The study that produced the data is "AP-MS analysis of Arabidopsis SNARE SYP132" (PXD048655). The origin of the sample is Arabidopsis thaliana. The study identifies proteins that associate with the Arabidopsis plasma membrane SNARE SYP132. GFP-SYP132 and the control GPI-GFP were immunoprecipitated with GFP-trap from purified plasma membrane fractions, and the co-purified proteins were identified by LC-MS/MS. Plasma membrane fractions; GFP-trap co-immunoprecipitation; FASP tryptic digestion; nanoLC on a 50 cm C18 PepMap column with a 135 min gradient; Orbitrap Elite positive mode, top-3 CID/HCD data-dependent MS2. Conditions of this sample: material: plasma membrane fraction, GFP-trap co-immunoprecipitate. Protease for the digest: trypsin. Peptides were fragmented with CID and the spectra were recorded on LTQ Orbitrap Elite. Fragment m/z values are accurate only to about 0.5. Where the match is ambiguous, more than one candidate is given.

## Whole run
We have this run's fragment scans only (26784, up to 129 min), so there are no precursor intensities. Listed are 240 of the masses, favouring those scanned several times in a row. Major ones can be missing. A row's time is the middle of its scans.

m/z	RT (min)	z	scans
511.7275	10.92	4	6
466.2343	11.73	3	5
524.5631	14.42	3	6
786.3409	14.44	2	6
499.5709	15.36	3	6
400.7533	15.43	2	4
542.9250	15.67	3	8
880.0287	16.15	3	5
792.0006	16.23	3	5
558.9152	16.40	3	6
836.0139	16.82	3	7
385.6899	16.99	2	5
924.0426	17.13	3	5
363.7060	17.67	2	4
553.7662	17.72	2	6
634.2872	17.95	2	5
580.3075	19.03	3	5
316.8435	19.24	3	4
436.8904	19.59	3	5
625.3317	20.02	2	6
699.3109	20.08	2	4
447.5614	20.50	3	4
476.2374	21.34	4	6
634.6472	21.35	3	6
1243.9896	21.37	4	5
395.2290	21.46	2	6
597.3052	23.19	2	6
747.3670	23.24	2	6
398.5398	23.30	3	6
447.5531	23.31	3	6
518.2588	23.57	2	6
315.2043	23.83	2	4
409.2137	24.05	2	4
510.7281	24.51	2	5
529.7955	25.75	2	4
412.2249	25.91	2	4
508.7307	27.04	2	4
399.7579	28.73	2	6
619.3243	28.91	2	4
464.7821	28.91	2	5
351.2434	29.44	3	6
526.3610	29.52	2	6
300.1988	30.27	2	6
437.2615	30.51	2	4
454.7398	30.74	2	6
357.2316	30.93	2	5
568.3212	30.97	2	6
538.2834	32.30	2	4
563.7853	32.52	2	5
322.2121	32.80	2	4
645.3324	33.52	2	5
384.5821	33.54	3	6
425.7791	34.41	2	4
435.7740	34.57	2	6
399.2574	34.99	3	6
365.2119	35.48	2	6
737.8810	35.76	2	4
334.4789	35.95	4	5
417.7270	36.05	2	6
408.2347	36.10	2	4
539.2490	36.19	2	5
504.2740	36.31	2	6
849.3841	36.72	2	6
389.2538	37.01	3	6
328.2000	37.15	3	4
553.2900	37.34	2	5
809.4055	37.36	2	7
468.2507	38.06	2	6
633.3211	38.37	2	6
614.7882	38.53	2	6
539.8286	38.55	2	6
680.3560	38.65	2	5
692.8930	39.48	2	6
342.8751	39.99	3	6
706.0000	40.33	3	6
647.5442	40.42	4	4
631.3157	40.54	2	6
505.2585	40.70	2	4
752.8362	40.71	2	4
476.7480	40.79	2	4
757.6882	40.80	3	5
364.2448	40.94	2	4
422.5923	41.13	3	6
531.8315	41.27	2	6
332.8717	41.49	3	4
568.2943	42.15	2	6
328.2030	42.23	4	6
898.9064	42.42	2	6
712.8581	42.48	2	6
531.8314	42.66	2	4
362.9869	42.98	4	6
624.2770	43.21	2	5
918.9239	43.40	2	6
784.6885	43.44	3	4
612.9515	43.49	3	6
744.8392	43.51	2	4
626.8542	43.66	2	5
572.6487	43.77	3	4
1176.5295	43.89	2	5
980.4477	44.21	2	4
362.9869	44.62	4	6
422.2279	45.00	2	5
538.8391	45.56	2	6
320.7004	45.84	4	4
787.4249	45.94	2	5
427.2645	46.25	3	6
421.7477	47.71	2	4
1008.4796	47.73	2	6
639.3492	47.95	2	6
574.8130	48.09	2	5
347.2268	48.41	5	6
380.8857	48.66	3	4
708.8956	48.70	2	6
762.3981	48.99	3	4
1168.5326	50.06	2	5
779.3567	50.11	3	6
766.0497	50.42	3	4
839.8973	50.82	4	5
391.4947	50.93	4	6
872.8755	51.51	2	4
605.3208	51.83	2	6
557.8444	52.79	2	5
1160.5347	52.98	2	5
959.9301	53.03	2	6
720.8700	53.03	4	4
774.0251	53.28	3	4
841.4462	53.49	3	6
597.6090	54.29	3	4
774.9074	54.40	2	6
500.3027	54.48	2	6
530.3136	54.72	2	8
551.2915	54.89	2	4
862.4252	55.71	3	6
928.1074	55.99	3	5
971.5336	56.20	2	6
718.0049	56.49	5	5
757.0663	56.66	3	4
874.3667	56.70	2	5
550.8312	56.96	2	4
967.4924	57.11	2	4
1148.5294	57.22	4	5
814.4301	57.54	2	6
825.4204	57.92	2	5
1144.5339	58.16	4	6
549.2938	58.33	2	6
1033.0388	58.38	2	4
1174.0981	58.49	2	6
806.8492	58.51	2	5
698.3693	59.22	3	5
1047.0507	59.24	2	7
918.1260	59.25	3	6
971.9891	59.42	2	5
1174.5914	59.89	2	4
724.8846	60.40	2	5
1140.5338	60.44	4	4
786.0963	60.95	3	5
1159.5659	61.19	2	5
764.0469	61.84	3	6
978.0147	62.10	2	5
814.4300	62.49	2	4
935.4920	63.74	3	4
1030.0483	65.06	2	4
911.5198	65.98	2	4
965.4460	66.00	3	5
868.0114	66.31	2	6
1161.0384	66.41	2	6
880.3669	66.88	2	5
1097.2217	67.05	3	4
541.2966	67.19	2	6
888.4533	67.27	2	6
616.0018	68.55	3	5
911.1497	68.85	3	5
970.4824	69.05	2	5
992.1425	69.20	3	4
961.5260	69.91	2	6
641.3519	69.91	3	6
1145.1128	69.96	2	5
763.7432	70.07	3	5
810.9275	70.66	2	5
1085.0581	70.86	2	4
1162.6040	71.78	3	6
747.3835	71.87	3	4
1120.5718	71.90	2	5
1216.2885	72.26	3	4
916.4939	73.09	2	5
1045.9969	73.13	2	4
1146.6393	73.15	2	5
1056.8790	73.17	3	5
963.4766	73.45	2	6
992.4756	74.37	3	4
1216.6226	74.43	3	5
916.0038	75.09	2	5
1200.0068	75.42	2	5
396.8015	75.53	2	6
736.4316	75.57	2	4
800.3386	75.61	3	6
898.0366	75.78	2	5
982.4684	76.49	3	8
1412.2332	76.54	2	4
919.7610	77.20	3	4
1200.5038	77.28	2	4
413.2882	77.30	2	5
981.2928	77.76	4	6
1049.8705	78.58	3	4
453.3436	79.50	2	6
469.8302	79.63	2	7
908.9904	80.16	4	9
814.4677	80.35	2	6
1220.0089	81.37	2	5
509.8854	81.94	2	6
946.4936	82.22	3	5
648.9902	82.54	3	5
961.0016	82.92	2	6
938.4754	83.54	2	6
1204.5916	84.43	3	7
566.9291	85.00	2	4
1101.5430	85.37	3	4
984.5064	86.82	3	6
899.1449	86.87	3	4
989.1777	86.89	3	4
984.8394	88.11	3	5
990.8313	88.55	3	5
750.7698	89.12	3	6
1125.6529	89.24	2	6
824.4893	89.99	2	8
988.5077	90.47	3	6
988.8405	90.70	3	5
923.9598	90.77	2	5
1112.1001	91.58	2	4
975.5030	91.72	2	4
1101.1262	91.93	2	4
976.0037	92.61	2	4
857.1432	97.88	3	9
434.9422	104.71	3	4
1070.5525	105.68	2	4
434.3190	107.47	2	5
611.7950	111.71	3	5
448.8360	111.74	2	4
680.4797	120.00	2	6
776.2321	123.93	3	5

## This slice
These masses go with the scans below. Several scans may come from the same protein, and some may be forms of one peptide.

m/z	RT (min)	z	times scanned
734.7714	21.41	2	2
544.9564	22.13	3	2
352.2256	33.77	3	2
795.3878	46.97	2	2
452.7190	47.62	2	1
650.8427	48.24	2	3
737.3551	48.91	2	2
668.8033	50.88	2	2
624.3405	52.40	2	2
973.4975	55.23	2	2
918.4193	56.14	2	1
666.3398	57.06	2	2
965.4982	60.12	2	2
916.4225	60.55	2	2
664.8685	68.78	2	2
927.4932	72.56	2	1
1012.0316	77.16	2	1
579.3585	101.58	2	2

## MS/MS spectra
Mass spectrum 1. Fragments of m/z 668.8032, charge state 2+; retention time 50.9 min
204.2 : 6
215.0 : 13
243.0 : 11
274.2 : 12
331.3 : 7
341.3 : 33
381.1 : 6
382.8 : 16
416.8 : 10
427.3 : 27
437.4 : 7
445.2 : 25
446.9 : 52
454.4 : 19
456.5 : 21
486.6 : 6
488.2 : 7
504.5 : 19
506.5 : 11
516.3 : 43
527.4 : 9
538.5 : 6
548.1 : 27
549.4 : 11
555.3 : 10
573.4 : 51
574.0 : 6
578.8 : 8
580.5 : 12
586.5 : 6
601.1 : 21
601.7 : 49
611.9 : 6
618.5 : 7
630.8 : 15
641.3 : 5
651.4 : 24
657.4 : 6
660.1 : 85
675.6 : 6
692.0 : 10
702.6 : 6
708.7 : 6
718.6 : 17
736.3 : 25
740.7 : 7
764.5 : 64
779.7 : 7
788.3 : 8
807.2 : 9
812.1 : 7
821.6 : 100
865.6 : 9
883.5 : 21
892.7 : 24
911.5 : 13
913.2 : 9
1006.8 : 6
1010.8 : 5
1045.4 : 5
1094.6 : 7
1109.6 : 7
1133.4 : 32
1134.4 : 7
Interpretation: C(pyrocam)VSDAGYFIHGK
Confidence in the match: 0.75
Source protein: Pectin acetylesterase 7 (PAE7, Q940J8) (or a close relative), if the peptide is right
Interpreted peaks:
204.2	y2
341.3	y3
454.4	y4
601.7	y5
764.5	y6
382.8	y6^2
821.6	y7
892.7	y8
446.9	y8^2
504.5	y9^2
1094.6	y10
548.1	y10^2
243.0	b2
445.2	b4
516.3	b5
573.4	b6
736.3	b7
883.5	b8
1133.4	b10
437.4	y4-NH3
427.3	b4-H2O
555.3	b6-H2O
215.0	a2
488.2	a5
660.1	p-H2O^2
1134.4	b10 isotope

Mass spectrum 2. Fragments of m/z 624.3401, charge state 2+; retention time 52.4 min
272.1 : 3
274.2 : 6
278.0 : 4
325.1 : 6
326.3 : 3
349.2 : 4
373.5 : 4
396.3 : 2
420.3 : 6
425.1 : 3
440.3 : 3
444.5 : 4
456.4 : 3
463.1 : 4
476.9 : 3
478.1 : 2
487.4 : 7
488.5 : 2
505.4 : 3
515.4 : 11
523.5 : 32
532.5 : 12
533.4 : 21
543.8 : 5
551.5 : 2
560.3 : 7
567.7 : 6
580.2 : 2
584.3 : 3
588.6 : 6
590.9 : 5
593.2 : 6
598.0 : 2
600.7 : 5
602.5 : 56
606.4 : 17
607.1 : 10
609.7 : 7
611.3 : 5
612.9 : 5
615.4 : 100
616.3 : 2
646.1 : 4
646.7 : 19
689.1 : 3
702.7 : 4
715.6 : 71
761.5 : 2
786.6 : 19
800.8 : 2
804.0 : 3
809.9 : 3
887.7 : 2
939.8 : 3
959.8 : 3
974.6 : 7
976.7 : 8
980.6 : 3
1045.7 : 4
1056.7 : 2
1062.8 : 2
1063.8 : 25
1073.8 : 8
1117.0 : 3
Interpretation: ALSW(kyn)AIDNVVR
Confidence in the match: 0.90
Source protein: hypothetical protein (At3g17020, A0A384KJY5)
Interpreted peaks:
274.2	y2
373.5	y3
487.4	y4
602.5	y5
715.6	y6
786.6	y7
976.7	y8
1063.8	y9
532.5	y9^2
533.4	b5
646.7	b6
761.5	b7
974.6	b9
1073.8	b10
523.5	y9-H2O^2
444.5	b4-H2O
515.4	b5-H2O
1056.7	b10-NH3
615.4	p-H2O^2
488.5	y4 isotope

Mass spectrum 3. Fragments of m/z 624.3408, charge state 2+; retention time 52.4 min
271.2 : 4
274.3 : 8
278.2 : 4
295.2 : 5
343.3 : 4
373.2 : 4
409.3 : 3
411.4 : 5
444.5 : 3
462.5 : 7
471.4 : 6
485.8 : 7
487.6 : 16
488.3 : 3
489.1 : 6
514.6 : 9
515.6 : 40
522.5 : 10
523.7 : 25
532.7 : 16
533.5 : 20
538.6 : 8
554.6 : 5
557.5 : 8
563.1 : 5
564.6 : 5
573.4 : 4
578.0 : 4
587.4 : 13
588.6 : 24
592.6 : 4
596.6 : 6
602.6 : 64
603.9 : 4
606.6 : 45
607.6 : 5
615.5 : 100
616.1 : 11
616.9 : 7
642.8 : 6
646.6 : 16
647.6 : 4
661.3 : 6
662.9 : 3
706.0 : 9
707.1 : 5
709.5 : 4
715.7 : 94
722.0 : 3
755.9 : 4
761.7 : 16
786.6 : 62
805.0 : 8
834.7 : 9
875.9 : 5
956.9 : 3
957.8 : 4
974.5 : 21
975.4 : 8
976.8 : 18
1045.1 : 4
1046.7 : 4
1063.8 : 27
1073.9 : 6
Same precursor as scan 2 and at about the same time. Recurring here: that scan's y2, y4, y5, y6, y7, y8, y9 and y9^2.
Interpretation: ALSW(kyn)AIDNVVR
Confidence in the match: 0.90
Source protein: hypothetical protein (At3g17020, A0A384KJY5)
Interpreted peaks:
274.3	y2
487.6	y4
602.6	y5
715.7	y6
786.6	y7
976.8	y8
1063.8	y9
532.7	y9^2
462.5	b4
533.5	b5
646.6	b6
761.7	b7
974.5	b9
1073.9	b10
1046.7	y9-NH3
523.7	y9-H2O^2
444.5	b4-H2O
515.6	b5-H2O
957.8	b9-NH3
615.5	p-H2O^2
647.6	b6 isotope
975.4	b9 isotope

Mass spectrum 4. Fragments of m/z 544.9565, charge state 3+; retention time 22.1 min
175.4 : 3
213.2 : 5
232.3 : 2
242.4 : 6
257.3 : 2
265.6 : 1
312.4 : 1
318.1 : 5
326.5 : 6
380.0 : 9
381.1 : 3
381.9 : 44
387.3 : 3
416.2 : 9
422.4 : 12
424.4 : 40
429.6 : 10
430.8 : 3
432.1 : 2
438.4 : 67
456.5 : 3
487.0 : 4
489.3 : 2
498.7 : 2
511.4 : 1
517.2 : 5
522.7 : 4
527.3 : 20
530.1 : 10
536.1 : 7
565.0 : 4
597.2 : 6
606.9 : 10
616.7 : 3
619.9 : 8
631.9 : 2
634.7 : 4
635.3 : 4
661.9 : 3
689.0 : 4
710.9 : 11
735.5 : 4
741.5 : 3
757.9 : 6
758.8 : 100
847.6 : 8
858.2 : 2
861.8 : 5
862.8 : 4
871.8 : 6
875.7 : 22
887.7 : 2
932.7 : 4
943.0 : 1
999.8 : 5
Interpretation: RQHPDQIPSSQIAR
Confidence in the match: 0.99
Source protein: Carbon catabolite repressor protein 4 homolog 3 (CCR4-3, Q9LS39)
Interpreted peaks:
175.4	y1
758.8	y7
380.0	y7^2
871.8	y8
999.8	y9
422.4	b3
634.7	b5
381.9	b6^2
875.7	b7
438.4	b7^2
487.0	b8^2
429.6	b7-H2O^2
257.3	a2

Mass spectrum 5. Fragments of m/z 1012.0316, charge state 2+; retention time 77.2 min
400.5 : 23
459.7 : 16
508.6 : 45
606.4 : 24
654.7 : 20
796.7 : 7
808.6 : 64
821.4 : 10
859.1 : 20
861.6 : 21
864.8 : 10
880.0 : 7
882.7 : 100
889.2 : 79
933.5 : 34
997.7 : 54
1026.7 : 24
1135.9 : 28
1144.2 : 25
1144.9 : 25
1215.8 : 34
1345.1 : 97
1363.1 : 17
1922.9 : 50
Interpretation: ASFELIFAFDEVISLGHK
Confidence in the match: 0.90
Source protein: Coatomer subunit delta (At5g05010, Q93Y22)
Interpreted peaks:
654.7	y6
882.7	y8
997.7	y9
1144.9	y10
1215.8	y11
1363.1	y12
933.5	y16^2
808.6	b7
1026.7	b9
864.8	y8-H2O
861.6	b8-H2O

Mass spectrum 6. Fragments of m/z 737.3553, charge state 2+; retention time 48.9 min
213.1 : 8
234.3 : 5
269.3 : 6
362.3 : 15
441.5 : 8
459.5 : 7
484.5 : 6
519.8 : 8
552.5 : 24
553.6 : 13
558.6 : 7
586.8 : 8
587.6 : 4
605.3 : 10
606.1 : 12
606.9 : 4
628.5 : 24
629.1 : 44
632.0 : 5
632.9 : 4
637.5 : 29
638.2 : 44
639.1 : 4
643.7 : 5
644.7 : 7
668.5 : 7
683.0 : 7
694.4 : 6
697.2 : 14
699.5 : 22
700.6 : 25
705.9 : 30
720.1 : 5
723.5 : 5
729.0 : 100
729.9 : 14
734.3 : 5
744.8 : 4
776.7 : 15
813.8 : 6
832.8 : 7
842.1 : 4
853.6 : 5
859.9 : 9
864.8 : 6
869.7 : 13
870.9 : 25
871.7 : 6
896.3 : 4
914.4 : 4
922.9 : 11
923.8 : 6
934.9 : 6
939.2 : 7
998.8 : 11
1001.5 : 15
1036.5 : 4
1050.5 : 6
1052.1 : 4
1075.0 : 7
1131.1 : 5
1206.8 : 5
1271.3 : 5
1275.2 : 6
Interpretation: SIQM(ox)EGLFW(kyn)GASK
Confidence in the match: 0.90
Source protein: Elongation factor 1-delta 1 (At1g30230, P48006) (or a close relative)
Interpreted peaks:
234.3	y2
362.3	y4
552.5	y5
699.5	y6
869.7	y8
998.8	y9
637.5	y11^2
605.3	b5
628.5	y11-H2O^2
459.5	b4-NH3

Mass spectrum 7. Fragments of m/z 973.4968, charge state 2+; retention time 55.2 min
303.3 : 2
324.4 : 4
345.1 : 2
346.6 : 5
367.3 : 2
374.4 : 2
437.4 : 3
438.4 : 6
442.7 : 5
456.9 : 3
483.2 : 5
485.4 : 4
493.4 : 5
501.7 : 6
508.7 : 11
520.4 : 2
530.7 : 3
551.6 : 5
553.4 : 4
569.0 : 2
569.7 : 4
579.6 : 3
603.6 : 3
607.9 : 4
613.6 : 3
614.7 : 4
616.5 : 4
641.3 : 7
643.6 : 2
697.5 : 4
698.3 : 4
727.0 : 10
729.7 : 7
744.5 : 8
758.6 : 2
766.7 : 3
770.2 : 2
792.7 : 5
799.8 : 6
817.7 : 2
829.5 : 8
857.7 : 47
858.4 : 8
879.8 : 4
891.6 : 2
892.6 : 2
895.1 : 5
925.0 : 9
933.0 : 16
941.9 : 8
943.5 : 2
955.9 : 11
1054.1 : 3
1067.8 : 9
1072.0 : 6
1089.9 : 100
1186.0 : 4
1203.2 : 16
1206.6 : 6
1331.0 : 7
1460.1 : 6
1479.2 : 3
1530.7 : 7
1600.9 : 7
Interpretation: IC(cam)AAAEQIPLSSLVM(ox)GNR
Confidence in the match: 0.99
Source protein: hypothetical protein (At3g17020, A0A384KJY5)
Interpreted peaks:
493.4	y4
792.7	y7
879.8	y8
1089.9	y10
1331.0	y12
1460.1	y13
616.5	b6
744.5	b7
857.7	b8
1067.8	b10
1600.9	b15
829.5	a8

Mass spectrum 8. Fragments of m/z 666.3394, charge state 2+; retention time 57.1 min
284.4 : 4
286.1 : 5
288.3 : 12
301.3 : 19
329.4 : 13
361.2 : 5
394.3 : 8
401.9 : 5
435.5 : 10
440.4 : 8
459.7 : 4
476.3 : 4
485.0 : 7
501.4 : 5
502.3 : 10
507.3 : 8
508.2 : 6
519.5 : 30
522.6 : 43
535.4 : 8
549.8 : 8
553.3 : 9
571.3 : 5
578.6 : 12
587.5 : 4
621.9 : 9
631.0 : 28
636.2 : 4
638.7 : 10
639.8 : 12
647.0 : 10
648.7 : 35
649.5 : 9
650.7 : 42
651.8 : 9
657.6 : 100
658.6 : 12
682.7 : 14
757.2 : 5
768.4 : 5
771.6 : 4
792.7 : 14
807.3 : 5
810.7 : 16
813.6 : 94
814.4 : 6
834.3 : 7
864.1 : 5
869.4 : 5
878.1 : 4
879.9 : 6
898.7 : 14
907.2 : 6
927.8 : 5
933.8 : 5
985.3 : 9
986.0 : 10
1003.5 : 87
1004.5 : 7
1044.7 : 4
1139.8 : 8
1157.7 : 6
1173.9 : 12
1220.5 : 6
Interpretation: ASGLW(kyn)YQSFLR
Confidence in the match: 0.90
Source protein: Myrosinase 2 (TGG2, Q9C5C2)
Interpreted peaks:
435.5	y3
522.6	y4
650.7	y5
813.6	y6
1003.5	y7
1173.9	y9
587.5	y9^2
631.0	y10^2
329.4	b4
519.5	b5
810.7	b7
1044.7	b9
1157.7	b10
578.6	y9-H2O^2
1139.8	b10-H2O
657.6	p-H2O^2
651.8	y5 isotope
814.4	y6 isotope
1004.5	y7 isotope

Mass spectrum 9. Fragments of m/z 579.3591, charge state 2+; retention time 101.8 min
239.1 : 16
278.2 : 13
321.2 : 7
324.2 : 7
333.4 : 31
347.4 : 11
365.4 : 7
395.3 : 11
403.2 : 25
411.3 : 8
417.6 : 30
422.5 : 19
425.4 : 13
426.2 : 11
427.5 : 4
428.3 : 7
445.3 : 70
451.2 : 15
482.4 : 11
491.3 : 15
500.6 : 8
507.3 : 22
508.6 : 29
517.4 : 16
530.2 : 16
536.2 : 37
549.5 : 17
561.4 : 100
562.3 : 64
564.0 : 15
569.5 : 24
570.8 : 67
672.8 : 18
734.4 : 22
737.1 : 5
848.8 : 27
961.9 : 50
Interpretation: unassigned

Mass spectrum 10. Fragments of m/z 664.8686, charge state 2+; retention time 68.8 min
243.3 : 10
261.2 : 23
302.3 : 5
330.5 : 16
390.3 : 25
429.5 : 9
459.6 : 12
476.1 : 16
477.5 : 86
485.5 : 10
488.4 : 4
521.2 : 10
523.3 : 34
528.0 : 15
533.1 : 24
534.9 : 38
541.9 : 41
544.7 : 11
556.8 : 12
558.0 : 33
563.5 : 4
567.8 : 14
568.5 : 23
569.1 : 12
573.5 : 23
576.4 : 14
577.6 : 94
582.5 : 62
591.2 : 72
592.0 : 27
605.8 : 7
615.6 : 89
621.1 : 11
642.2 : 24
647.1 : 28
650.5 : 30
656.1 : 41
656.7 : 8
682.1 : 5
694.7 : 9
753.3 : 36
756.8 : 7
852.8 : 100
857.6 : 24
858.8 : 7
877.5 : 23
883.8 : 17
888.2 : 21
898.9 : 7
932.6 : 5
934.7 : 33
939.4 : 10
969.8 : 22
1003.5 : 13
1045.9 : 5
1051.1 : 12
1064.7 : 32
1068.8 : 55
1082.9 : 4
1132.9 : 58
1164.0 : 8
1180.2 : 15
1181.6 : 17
Interpretation: VPSLKDLVSELE
Confidence in the match: 0.99
Source protein: Kinesin-like protein KIN-14A (KIN14A, Q9LX99)
Interpreted peaks:
261.2	y2
390.3	y3
477.5	y4
576.4	y5
932.6	y8
1045.9	y9
523.3	y9^2
1132.9	y10
615.6	y11^2
852.8	b8
1068.8	b10
243.3	y2-H2O
656.1	p-H2O^2

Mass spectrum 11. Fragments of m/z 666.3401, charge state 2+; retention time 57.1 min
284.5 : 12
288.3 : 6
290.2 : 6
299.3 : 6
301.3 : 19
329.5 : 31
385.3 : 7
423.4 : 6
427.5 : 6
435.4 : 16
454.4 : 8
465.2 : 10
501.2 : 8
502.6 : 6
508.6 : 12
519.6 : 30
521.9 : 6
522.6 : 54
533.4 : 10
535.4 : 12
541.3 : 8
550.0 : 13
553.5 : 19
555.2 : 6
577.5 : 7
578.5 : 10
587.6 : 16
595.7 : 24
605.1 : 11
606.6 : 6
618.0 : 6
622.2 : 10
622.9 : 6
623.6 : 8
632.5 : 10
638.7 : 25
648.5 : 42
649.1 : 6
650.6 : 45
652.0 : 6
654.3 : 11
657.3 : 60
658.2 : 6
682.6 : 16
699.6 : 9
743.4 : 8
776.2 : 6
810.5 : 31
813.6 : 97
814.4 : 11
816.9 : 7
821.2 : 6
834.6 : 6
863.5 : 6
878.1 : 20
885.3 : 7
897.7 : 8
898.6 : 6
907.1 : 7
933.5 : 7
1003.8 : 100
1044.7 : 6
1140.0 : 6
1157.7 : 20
Same precursor as scan 8 and at about the same time. Recurring here: scan 8's b9, b10, y3, y4, y5, y6, y7 and y9^2.
Interpretation: ASGLW(kyn)YQSFLR
Confidence in the match: 0.90
Source protein: Myrosinase 2 (TGG2, Q9C5C2)
Interpreted peaks:
288.3	y2
435.4	y3
522.6	y4
650.6	y5
813.6	y6
1003.8	y7
587.6	y9^2
329.5	b4
519.6	b5
682.6	b6
810.5	b7
897.7	b8
1044.7	b9
1157.7	b10
632.5	y5-H2O
622.2	y10-H2O^2
1140.0	b10-H2O
301.3	a4
657.3	p-H2O^2
814.4	y6 isotope

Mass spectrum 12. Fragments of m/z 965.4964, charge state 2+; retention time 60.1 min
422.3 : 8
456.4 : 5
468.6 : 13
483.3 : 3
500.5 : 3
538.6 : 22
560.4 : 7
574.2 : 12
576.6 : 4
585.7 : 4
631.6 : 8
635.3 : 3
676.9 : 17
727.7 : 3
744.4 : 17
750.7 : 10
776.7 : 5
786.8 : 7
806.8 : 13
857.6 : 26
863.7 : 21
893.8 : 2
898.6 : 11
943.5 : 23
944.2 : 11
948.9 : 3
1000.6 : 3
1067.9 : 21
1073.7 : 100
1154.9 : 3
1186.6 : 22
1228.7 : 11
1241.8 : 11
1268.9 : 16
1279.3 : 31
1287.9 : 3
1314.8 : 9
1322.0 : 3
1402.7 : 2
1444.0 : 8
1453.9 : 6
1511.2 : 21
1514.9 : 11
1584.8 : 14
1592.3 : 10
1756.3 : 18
Relative to scan 7, this peptide measures about 16.00 Da lighter. Recurring here: scan 7's b7, b8 and b10. Moved by the same mass: that scan's b15 to 1584.8, y7 to 776.7, y8 to 863.7, y10 to 1073.7, y12 to 1314.8.
Interpretation: IC(cam)AAAEQIPLSSLVMGNR
Confidence in the match: 0.99
Source protein: hypothetical protein (At3g17020, A0A384KJY5)
Interpreted peaks:
576.6	y5
776.7	y7
863.7	y8
1073.7	y10
1186.6	y11
1314.8	y12
1444.0	y13
1514.9	y14
744.4	b7
857.6	b8
1067.9	b10
1154.9	b11
1241.8	b12
1453.9	b14
1584.8	b15

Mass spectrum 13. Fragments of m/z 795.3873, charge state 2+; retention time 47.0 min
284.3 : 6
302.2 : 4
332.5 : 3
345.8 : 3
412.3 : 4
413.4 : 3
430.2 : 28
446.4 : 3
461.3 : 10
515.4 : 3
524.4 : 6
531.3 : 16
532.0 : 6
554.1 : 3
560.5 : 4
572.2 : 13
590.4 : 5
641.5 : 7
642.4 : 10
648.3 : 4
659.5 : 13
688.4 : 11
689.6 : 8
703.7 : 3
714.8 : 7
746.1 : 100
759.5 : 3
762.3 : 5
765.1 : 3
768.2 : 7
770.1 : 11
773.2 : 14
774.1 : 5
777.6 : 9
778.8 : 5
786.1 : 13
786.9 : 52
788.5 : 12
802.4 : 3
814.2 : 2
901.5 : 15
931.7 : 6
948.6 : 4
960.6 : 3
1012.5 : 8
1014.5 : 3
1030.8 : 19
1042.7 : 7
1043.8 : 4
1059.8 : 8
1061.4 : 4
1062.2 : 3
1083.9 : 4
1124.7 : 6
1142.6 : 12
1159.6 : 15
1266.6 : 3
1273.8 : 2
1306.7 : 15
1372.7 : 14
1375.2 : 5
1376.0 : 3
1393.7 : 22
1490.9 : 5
Interpretation: VPSFEELEQTPDAK
Confidence in the match: 0.99
Source protein: Phosphoserine aminotransferase 1, chloroplastic (PSAT1, Q96255)
Interpreted peaks:
430.2	y4
531.3	y5
659.5	y6
788.5	y7
901.5	y8
1030.8	y9
1159.6	y10
1306.7	y11
1393.7	y12
1490.9	y13
746.1	y13^2
284.3	b3
560.5	b5
802.4	b7
1059.8	b9
1372.7	b12
412.3	y4-H2O
641.5	y6-H2O
642.4	y6-NH3
1012.5	y9-H2O
688.4	y12-H2O^2
1042.7	b9-NH3
1142.6	b10-H2O or y10-NH3
1043.8	b9-NH3 isotope

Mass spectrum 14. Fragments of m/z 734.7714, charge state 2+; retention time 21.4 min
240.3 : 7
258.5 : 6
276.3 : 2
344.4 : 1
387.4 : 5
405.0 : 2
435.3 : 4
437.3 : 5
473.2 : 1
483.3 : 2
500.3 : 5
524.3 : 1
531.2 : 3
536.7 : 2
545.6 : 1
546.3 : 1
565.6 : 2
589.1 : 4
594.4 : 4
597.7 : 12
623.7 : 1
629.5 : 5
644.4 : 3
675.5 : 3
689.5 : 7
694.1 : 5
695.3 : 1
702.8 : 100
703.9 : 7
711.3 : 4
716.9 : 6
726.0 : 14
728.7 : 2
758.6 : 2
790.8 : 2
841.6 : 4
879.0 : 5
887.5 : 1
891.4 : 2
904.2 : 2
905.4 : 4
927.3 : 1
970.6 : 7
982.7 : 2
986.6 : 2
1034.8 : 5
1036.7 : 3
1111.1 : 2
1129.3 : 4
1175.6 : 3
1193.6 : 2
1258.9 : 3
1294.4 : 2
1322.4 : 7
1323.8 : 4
Interpretation: (pyro)-QYC(cam)EM(ox)ESHEEK
Confidence in the match: 0.99
Source protein: Coatomer subunit delta (At5g05010, Q93Y22)
Interpreted peaks:
629.5	y5
758.6	y6
905.4	y7
435.3	b3
711.3	b5
927.3	b7
1193.6	b9
1322.4	b10
387.4	y3-H2O
1175.6	b9-H2O
597.7	y9^2 or b9^2
726.0	p-H2O^2

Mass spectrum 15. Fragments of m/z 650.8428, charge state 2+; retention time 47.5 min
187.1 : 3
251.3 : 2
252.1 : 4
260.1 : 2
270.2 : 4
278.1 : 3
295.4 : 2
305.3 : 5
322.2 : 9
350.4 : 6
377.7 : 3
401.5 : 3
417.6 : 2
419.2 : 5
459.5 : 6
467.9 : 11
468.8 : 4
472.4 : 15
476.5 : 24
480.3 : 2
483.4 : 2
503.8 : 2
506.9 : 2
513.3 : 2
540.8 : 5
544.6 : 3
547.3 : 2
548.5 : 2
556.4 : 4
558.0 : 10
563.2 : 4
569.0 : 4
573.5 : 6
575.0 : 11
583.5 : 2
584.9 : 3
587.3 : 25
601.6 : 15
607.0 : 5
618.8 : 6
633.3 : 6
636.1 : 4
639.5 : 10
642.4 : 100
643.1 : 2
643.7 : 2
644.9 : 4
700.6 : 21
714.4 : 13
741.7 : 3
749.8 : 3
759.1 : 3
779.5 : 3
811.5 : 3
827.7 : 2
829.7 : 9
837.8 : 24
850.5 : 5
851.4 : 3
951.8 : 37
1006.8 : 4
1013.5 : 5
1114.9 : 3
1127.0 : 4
Interpretation: WYNHIDALLR
Confidence in the match: 0.99
Source protein: Elongation factor 1-delta 1 (At1g30230, P48006)
Interpreted peaks:
401.5	y3
472.4	y4
587.3	y5
700.6	y6
837.8	y7
951.8	y8
476.5	y8^2
1114.9	y9
558.0	y9^2
350.4	b2
601.6	b4
714.4	b5
829.7	b6
583.5	b4-H2O
811.5	b6-H2O
322.2	a2
573.5	a4

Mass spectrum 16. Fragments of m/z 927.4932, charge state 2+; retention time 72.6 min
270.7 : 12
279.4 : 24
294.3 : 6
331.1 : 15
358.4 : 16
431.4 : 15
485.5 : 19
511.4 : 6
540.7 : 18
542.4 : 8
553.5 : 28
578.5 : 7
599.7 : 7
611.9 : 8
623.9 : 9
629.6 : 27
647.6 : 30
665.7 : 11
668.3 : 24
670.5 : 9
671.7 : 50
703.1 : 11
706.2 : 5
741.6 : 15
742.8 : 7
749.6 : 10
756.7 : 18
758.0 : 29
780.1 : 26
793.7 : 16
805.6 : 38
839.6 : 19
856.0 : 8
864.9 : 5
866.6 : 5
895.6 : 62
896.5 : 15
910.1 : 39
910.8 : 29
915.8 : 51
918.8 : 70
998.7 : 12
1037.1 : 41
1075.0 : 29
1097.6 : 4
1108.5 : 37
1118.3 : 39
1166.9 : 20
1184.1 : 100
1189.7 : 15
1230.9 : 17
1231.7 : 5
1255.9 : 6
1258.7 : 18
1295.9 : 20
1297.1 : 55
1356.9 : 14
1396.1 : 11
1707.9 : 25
Interpretation: TPLFVINAAFDSW(kyn)QIK
Confidence in the match: 0.85
Source protein: Pectin acetylesterase 7 (PAE7, Q940J8) (or a close relative)
Interpreted peaks:
578.5	y4
665.7	y5
998.7	y8
1297.1	y11
1396.1	y12
671.7	b6
1075.0	b10
1189.7	b11
1707.9	b15
647.6	y5-H2O
1166.9	y10-NH3
294.3	b3-H2O
540.7	b5-H2O
839.6	b8-NH3
1258.7	b12-H2O
431.4	a4
910.8	b9-NH3 or y7-NH3
918.8	p-H2O^2

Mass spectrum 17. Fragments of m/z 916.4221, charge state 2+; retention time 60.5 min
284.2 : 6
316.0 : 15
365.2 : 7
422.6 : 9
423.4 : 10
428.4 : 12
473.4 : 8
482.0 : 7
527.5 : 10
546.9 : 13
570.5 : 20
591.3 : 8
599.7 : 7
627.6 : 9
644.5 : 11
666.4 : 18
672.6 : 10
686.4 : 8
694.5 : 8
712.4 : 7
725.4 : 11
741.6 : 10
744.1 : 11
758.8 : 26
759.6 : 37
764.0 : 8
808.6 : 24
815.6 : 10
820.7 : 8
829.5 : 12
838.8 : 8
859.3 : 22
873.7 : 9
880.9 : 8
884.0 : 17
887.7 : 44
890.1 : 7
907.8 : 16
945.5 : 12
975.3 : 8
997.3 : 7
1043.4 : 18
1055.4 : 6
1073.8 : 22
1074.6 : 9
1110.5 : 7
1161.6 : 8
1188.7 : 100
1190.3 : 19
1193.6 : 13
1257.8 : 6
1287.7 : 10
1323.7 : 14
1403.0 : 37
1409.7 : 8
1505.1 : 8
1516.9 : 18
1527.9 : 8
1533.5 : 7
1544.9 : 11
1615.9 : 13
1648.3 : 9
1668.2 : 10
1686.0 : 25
Interpretation: SEVNDVDWESTFYLK
Confidence in the match: 0.99
Source protein: 1-aminocyclopropane-1-carboxylate oxidase 4 (ACO4, Q06588)
Interpreted peaks:
423.4	y3
570.5	y4
758.8	y6
887.7	y7
1073.8	y8
1188.7	y9
1287.7	y10
1403.0	y11
1516.9	y12
1615.9	y13
808.6	y13^2
644.5	b6
759.6	b7
945.5	b8
1074.6	b9
1161.6	b10
1409.7	b12
1686.0	b14
527.5	b5-H2O
627.6	b6-NH3
741.6	y6-NH3 or b7-H2O
907.8	p-H2O^2

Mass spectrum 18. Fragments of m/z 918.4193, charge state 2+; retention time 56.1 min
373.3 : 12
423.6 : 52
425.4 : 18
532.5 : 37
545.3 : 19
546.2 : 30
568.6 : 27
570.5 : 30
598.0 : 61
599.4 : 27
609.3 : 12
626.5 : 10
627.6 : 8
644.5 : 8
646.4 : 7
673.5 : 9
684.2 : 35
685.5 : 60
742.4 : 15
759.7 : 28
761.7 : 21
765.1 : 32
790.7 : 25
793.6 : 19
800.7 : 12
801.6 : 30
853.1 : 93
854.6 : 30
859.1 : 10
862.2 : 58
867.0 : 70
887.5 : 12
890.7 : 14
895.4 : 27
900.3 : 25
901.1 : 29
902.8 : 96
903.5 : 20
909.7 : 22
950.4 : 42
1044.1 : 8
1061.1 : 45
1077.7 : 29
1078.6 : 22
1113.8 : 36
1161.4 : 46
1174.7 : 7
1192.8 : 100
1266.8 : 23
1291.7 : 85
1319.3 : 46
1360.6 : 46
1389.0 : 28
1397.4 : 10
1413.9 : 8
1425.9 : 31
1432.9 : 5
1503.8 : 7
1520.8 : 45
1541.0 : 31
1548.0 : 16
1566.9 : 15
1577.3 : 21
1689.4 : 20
Relative to scan 17, this peptide measures about 3.99 Da heavier. Recurring here: that scan's b6, y3, y4 and y7. Moved by the same mass: scan 17's b9 to 1078.6, y8 to 1077.7, y9 to 1192.8, y10 to 1291.7, y12 to 1520.8.
Interpretation: SEVNDVDW(kyn)ESTFYLK
Confidence in the match: 0.90
Source protein: 1-aminocyclopropane-1-carboxylate oxidase 4 (ACO4, Q06588)
Interpreted peaks:
423.6	y3
570.5	y4
887.5	y7
1077.7	y8
1192.8	y9
1291.7	y10
646.4	y10^2
1520.8	y12
545.3	b5
644.5	b6
1078.6	b9
1266.8	b11
1174.7	y9-H2O
1503.8	y12-NH3
626.5	b6-H2O
742.4	b7-NH3
909.7	p-H2O^2

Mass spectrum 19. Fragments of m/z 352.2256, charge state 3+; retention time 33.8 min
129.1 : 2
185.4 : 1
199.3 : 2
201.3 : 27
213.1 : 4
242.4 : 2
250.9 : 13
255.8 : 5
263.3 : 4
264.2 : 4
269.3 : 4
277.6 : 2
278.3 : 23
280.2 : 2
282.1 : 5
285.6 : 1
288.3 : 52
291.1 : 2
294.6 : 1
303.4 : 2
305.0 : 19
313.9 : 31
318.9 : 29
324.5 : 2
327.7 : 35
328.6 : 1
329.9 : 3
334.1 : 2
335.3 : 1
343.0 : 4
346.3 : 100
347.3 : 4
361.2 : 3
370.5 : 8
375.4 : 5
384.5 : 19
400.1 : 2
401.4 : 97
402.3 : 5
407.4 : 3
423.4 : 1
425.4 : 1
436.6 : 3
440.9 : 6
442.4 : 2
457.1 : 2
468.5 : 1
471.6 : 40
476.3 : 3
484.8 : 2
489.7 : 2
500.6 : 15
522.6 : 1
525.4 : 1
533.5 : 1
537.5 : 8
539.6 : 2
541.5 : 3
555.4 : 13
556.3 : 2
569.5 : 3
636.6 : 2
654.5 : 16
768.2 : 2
Interpretation: LKEPSVLLR
Confidence in the match: 0.90
Source protein: V-type proton ATPase subunit E1 (VHA-E1, Q39258) (or a close relative)
Interpreted peaks:
288.3	y2
401.4	y3
201.3	y3^2
500.6	y4
250.9	y4^2
343.0	y6^2
407.4	y7^2
471.6	y8^2
555.4	b5
278.3	b5^2
654.5	b6
327.7	b6^2
384.5	b7^2
440.9	b8^2
569.5	y5-H2O
269.3	b5-H2O^2
318.9	b6-H2O^2
375.4	b7-H2O^2
346.3	p-H2O^3
402.3	y3 isotope
556.3	b5 isotope

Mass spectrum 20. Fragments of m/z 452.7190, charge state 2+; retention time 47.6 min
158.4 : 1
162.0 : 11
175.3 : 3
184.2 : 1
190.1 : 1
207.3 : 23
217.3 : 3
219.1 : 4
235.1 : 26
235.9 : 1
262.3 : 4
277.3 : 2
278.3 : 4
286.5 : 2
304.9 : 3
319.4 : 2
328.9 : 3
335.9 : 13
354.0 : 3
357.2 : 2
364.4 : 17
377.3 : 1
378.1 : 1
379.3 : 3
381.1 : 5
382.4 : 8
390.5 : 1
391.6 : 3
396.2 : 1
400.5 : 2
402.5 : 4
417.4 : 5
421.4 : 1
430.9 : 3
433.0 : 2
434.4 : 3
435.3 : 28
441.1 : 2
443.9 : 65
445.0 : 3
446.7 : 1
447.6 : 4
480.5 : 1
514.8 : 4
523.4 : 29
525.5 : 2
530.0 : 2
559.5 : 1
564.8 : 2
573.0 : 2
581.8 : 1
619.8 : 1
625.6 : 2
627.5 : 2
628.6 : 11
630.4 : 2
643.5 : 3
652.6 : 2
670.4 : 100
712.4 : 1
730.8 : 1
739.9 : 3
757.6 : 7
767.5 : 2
Interpretation: FSFAW(kyn)SR
Confidence in the match: 0.90
Source protein: Myrosinase 2 (TGG2, Q9C5C2)
Interpreted peaks:
175.3	y1
262.3	y2
523.4	y4
670.4	y5
335.9	y5^2
379.3	y6^2
235.1	b2
382.4	b3
643.5	b5
434.4	y3-H2O
217.3	b2-H2O
364.4	b3-H2O
207.3	a2
435.3	b4-H2O or y3-NH3
443.9	p-H2O^2

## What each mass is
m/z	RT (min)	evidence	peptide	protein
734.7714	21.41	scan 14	(pyro)-QYC(cam)EM(ox)ESHEEK	At5g05010
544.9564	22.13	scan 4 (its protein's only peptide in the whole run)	RQHPDQIPSSQIAR	CCR4-3 (rests on one peptide)
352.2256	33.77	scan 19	LKEPSVLLR	VHA-E1 (or a close relative)
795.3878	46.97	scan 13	VPSFEELEQTPDAK	PSAT1
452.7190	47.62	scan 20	FSFAW(kyn)SR	TGG2
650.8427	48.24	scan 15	WYNHIDALLR	At1g30230
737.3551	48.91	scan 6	SIQM(ox)EGLFW(kyn)GASK	At1g30230 (or a close relative)
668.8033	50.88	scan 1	C(pyrocam)VSDAGYFIHGK (uncertain)	PAE7 (or a close relative), if the peptide is right
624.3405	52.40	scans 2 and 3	ALSW(kyn)AIDNVVR	hypothetical protein (A0A384KJY5)
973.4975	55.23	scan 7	IC(cam)AAAEQIPLSSLVM(ox)GNR	hypothetical protein (A0A384KJY5)
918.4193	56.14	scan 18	SEVNDVDW(kyn)ESTFYLK	ACO4
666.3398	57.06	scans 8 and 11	ASGLW(kyn)YQSFLR	TGG2
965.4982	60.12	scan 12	IC(cam)AAAEQIPLSSLVMGNR	hypothetical protein (A0A384KJY5)
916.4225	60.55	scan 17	SEVNDVDWESTFYLK	ACO4
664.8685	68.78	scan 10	VPSLKDLVSELE	KIN14A
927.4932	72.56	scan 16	TPLFVINAAFDSW(kyn)QIK	PAE7 (or a close relative)
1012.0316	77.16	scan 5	ASFELIFAFDEVISLGHK	At5g05010
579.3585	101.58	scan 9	unknown	-

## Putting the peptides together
- Scans 2, 3, 7 and 12: 2 peptides of hypothetical protein (At3g17020, A0A384KJY5). These scans cover residues 22-32 and 114-131 of its 163 residues.
- Scans 5 and 14: 2 peptides of Coatomer subunit delta (At5g05010, Q93Y22). These scans cover residues 105-122 and 132-142 of its 527 residues.
- Scans 6 and 15: 2 peptides of Elongation factor 1-delta 1 (At1g30230, P48006). These scans cover residues 56-65 and 167-179 of its 231 residues. 1 of the peptides could also come from a close relative.
- Scans 8, 11 and 20: 2 peptides of Myrosinase 2 (TGG2, Q9C5C2). These scans cover residues 126-132 and 513-523 of its 547 residues.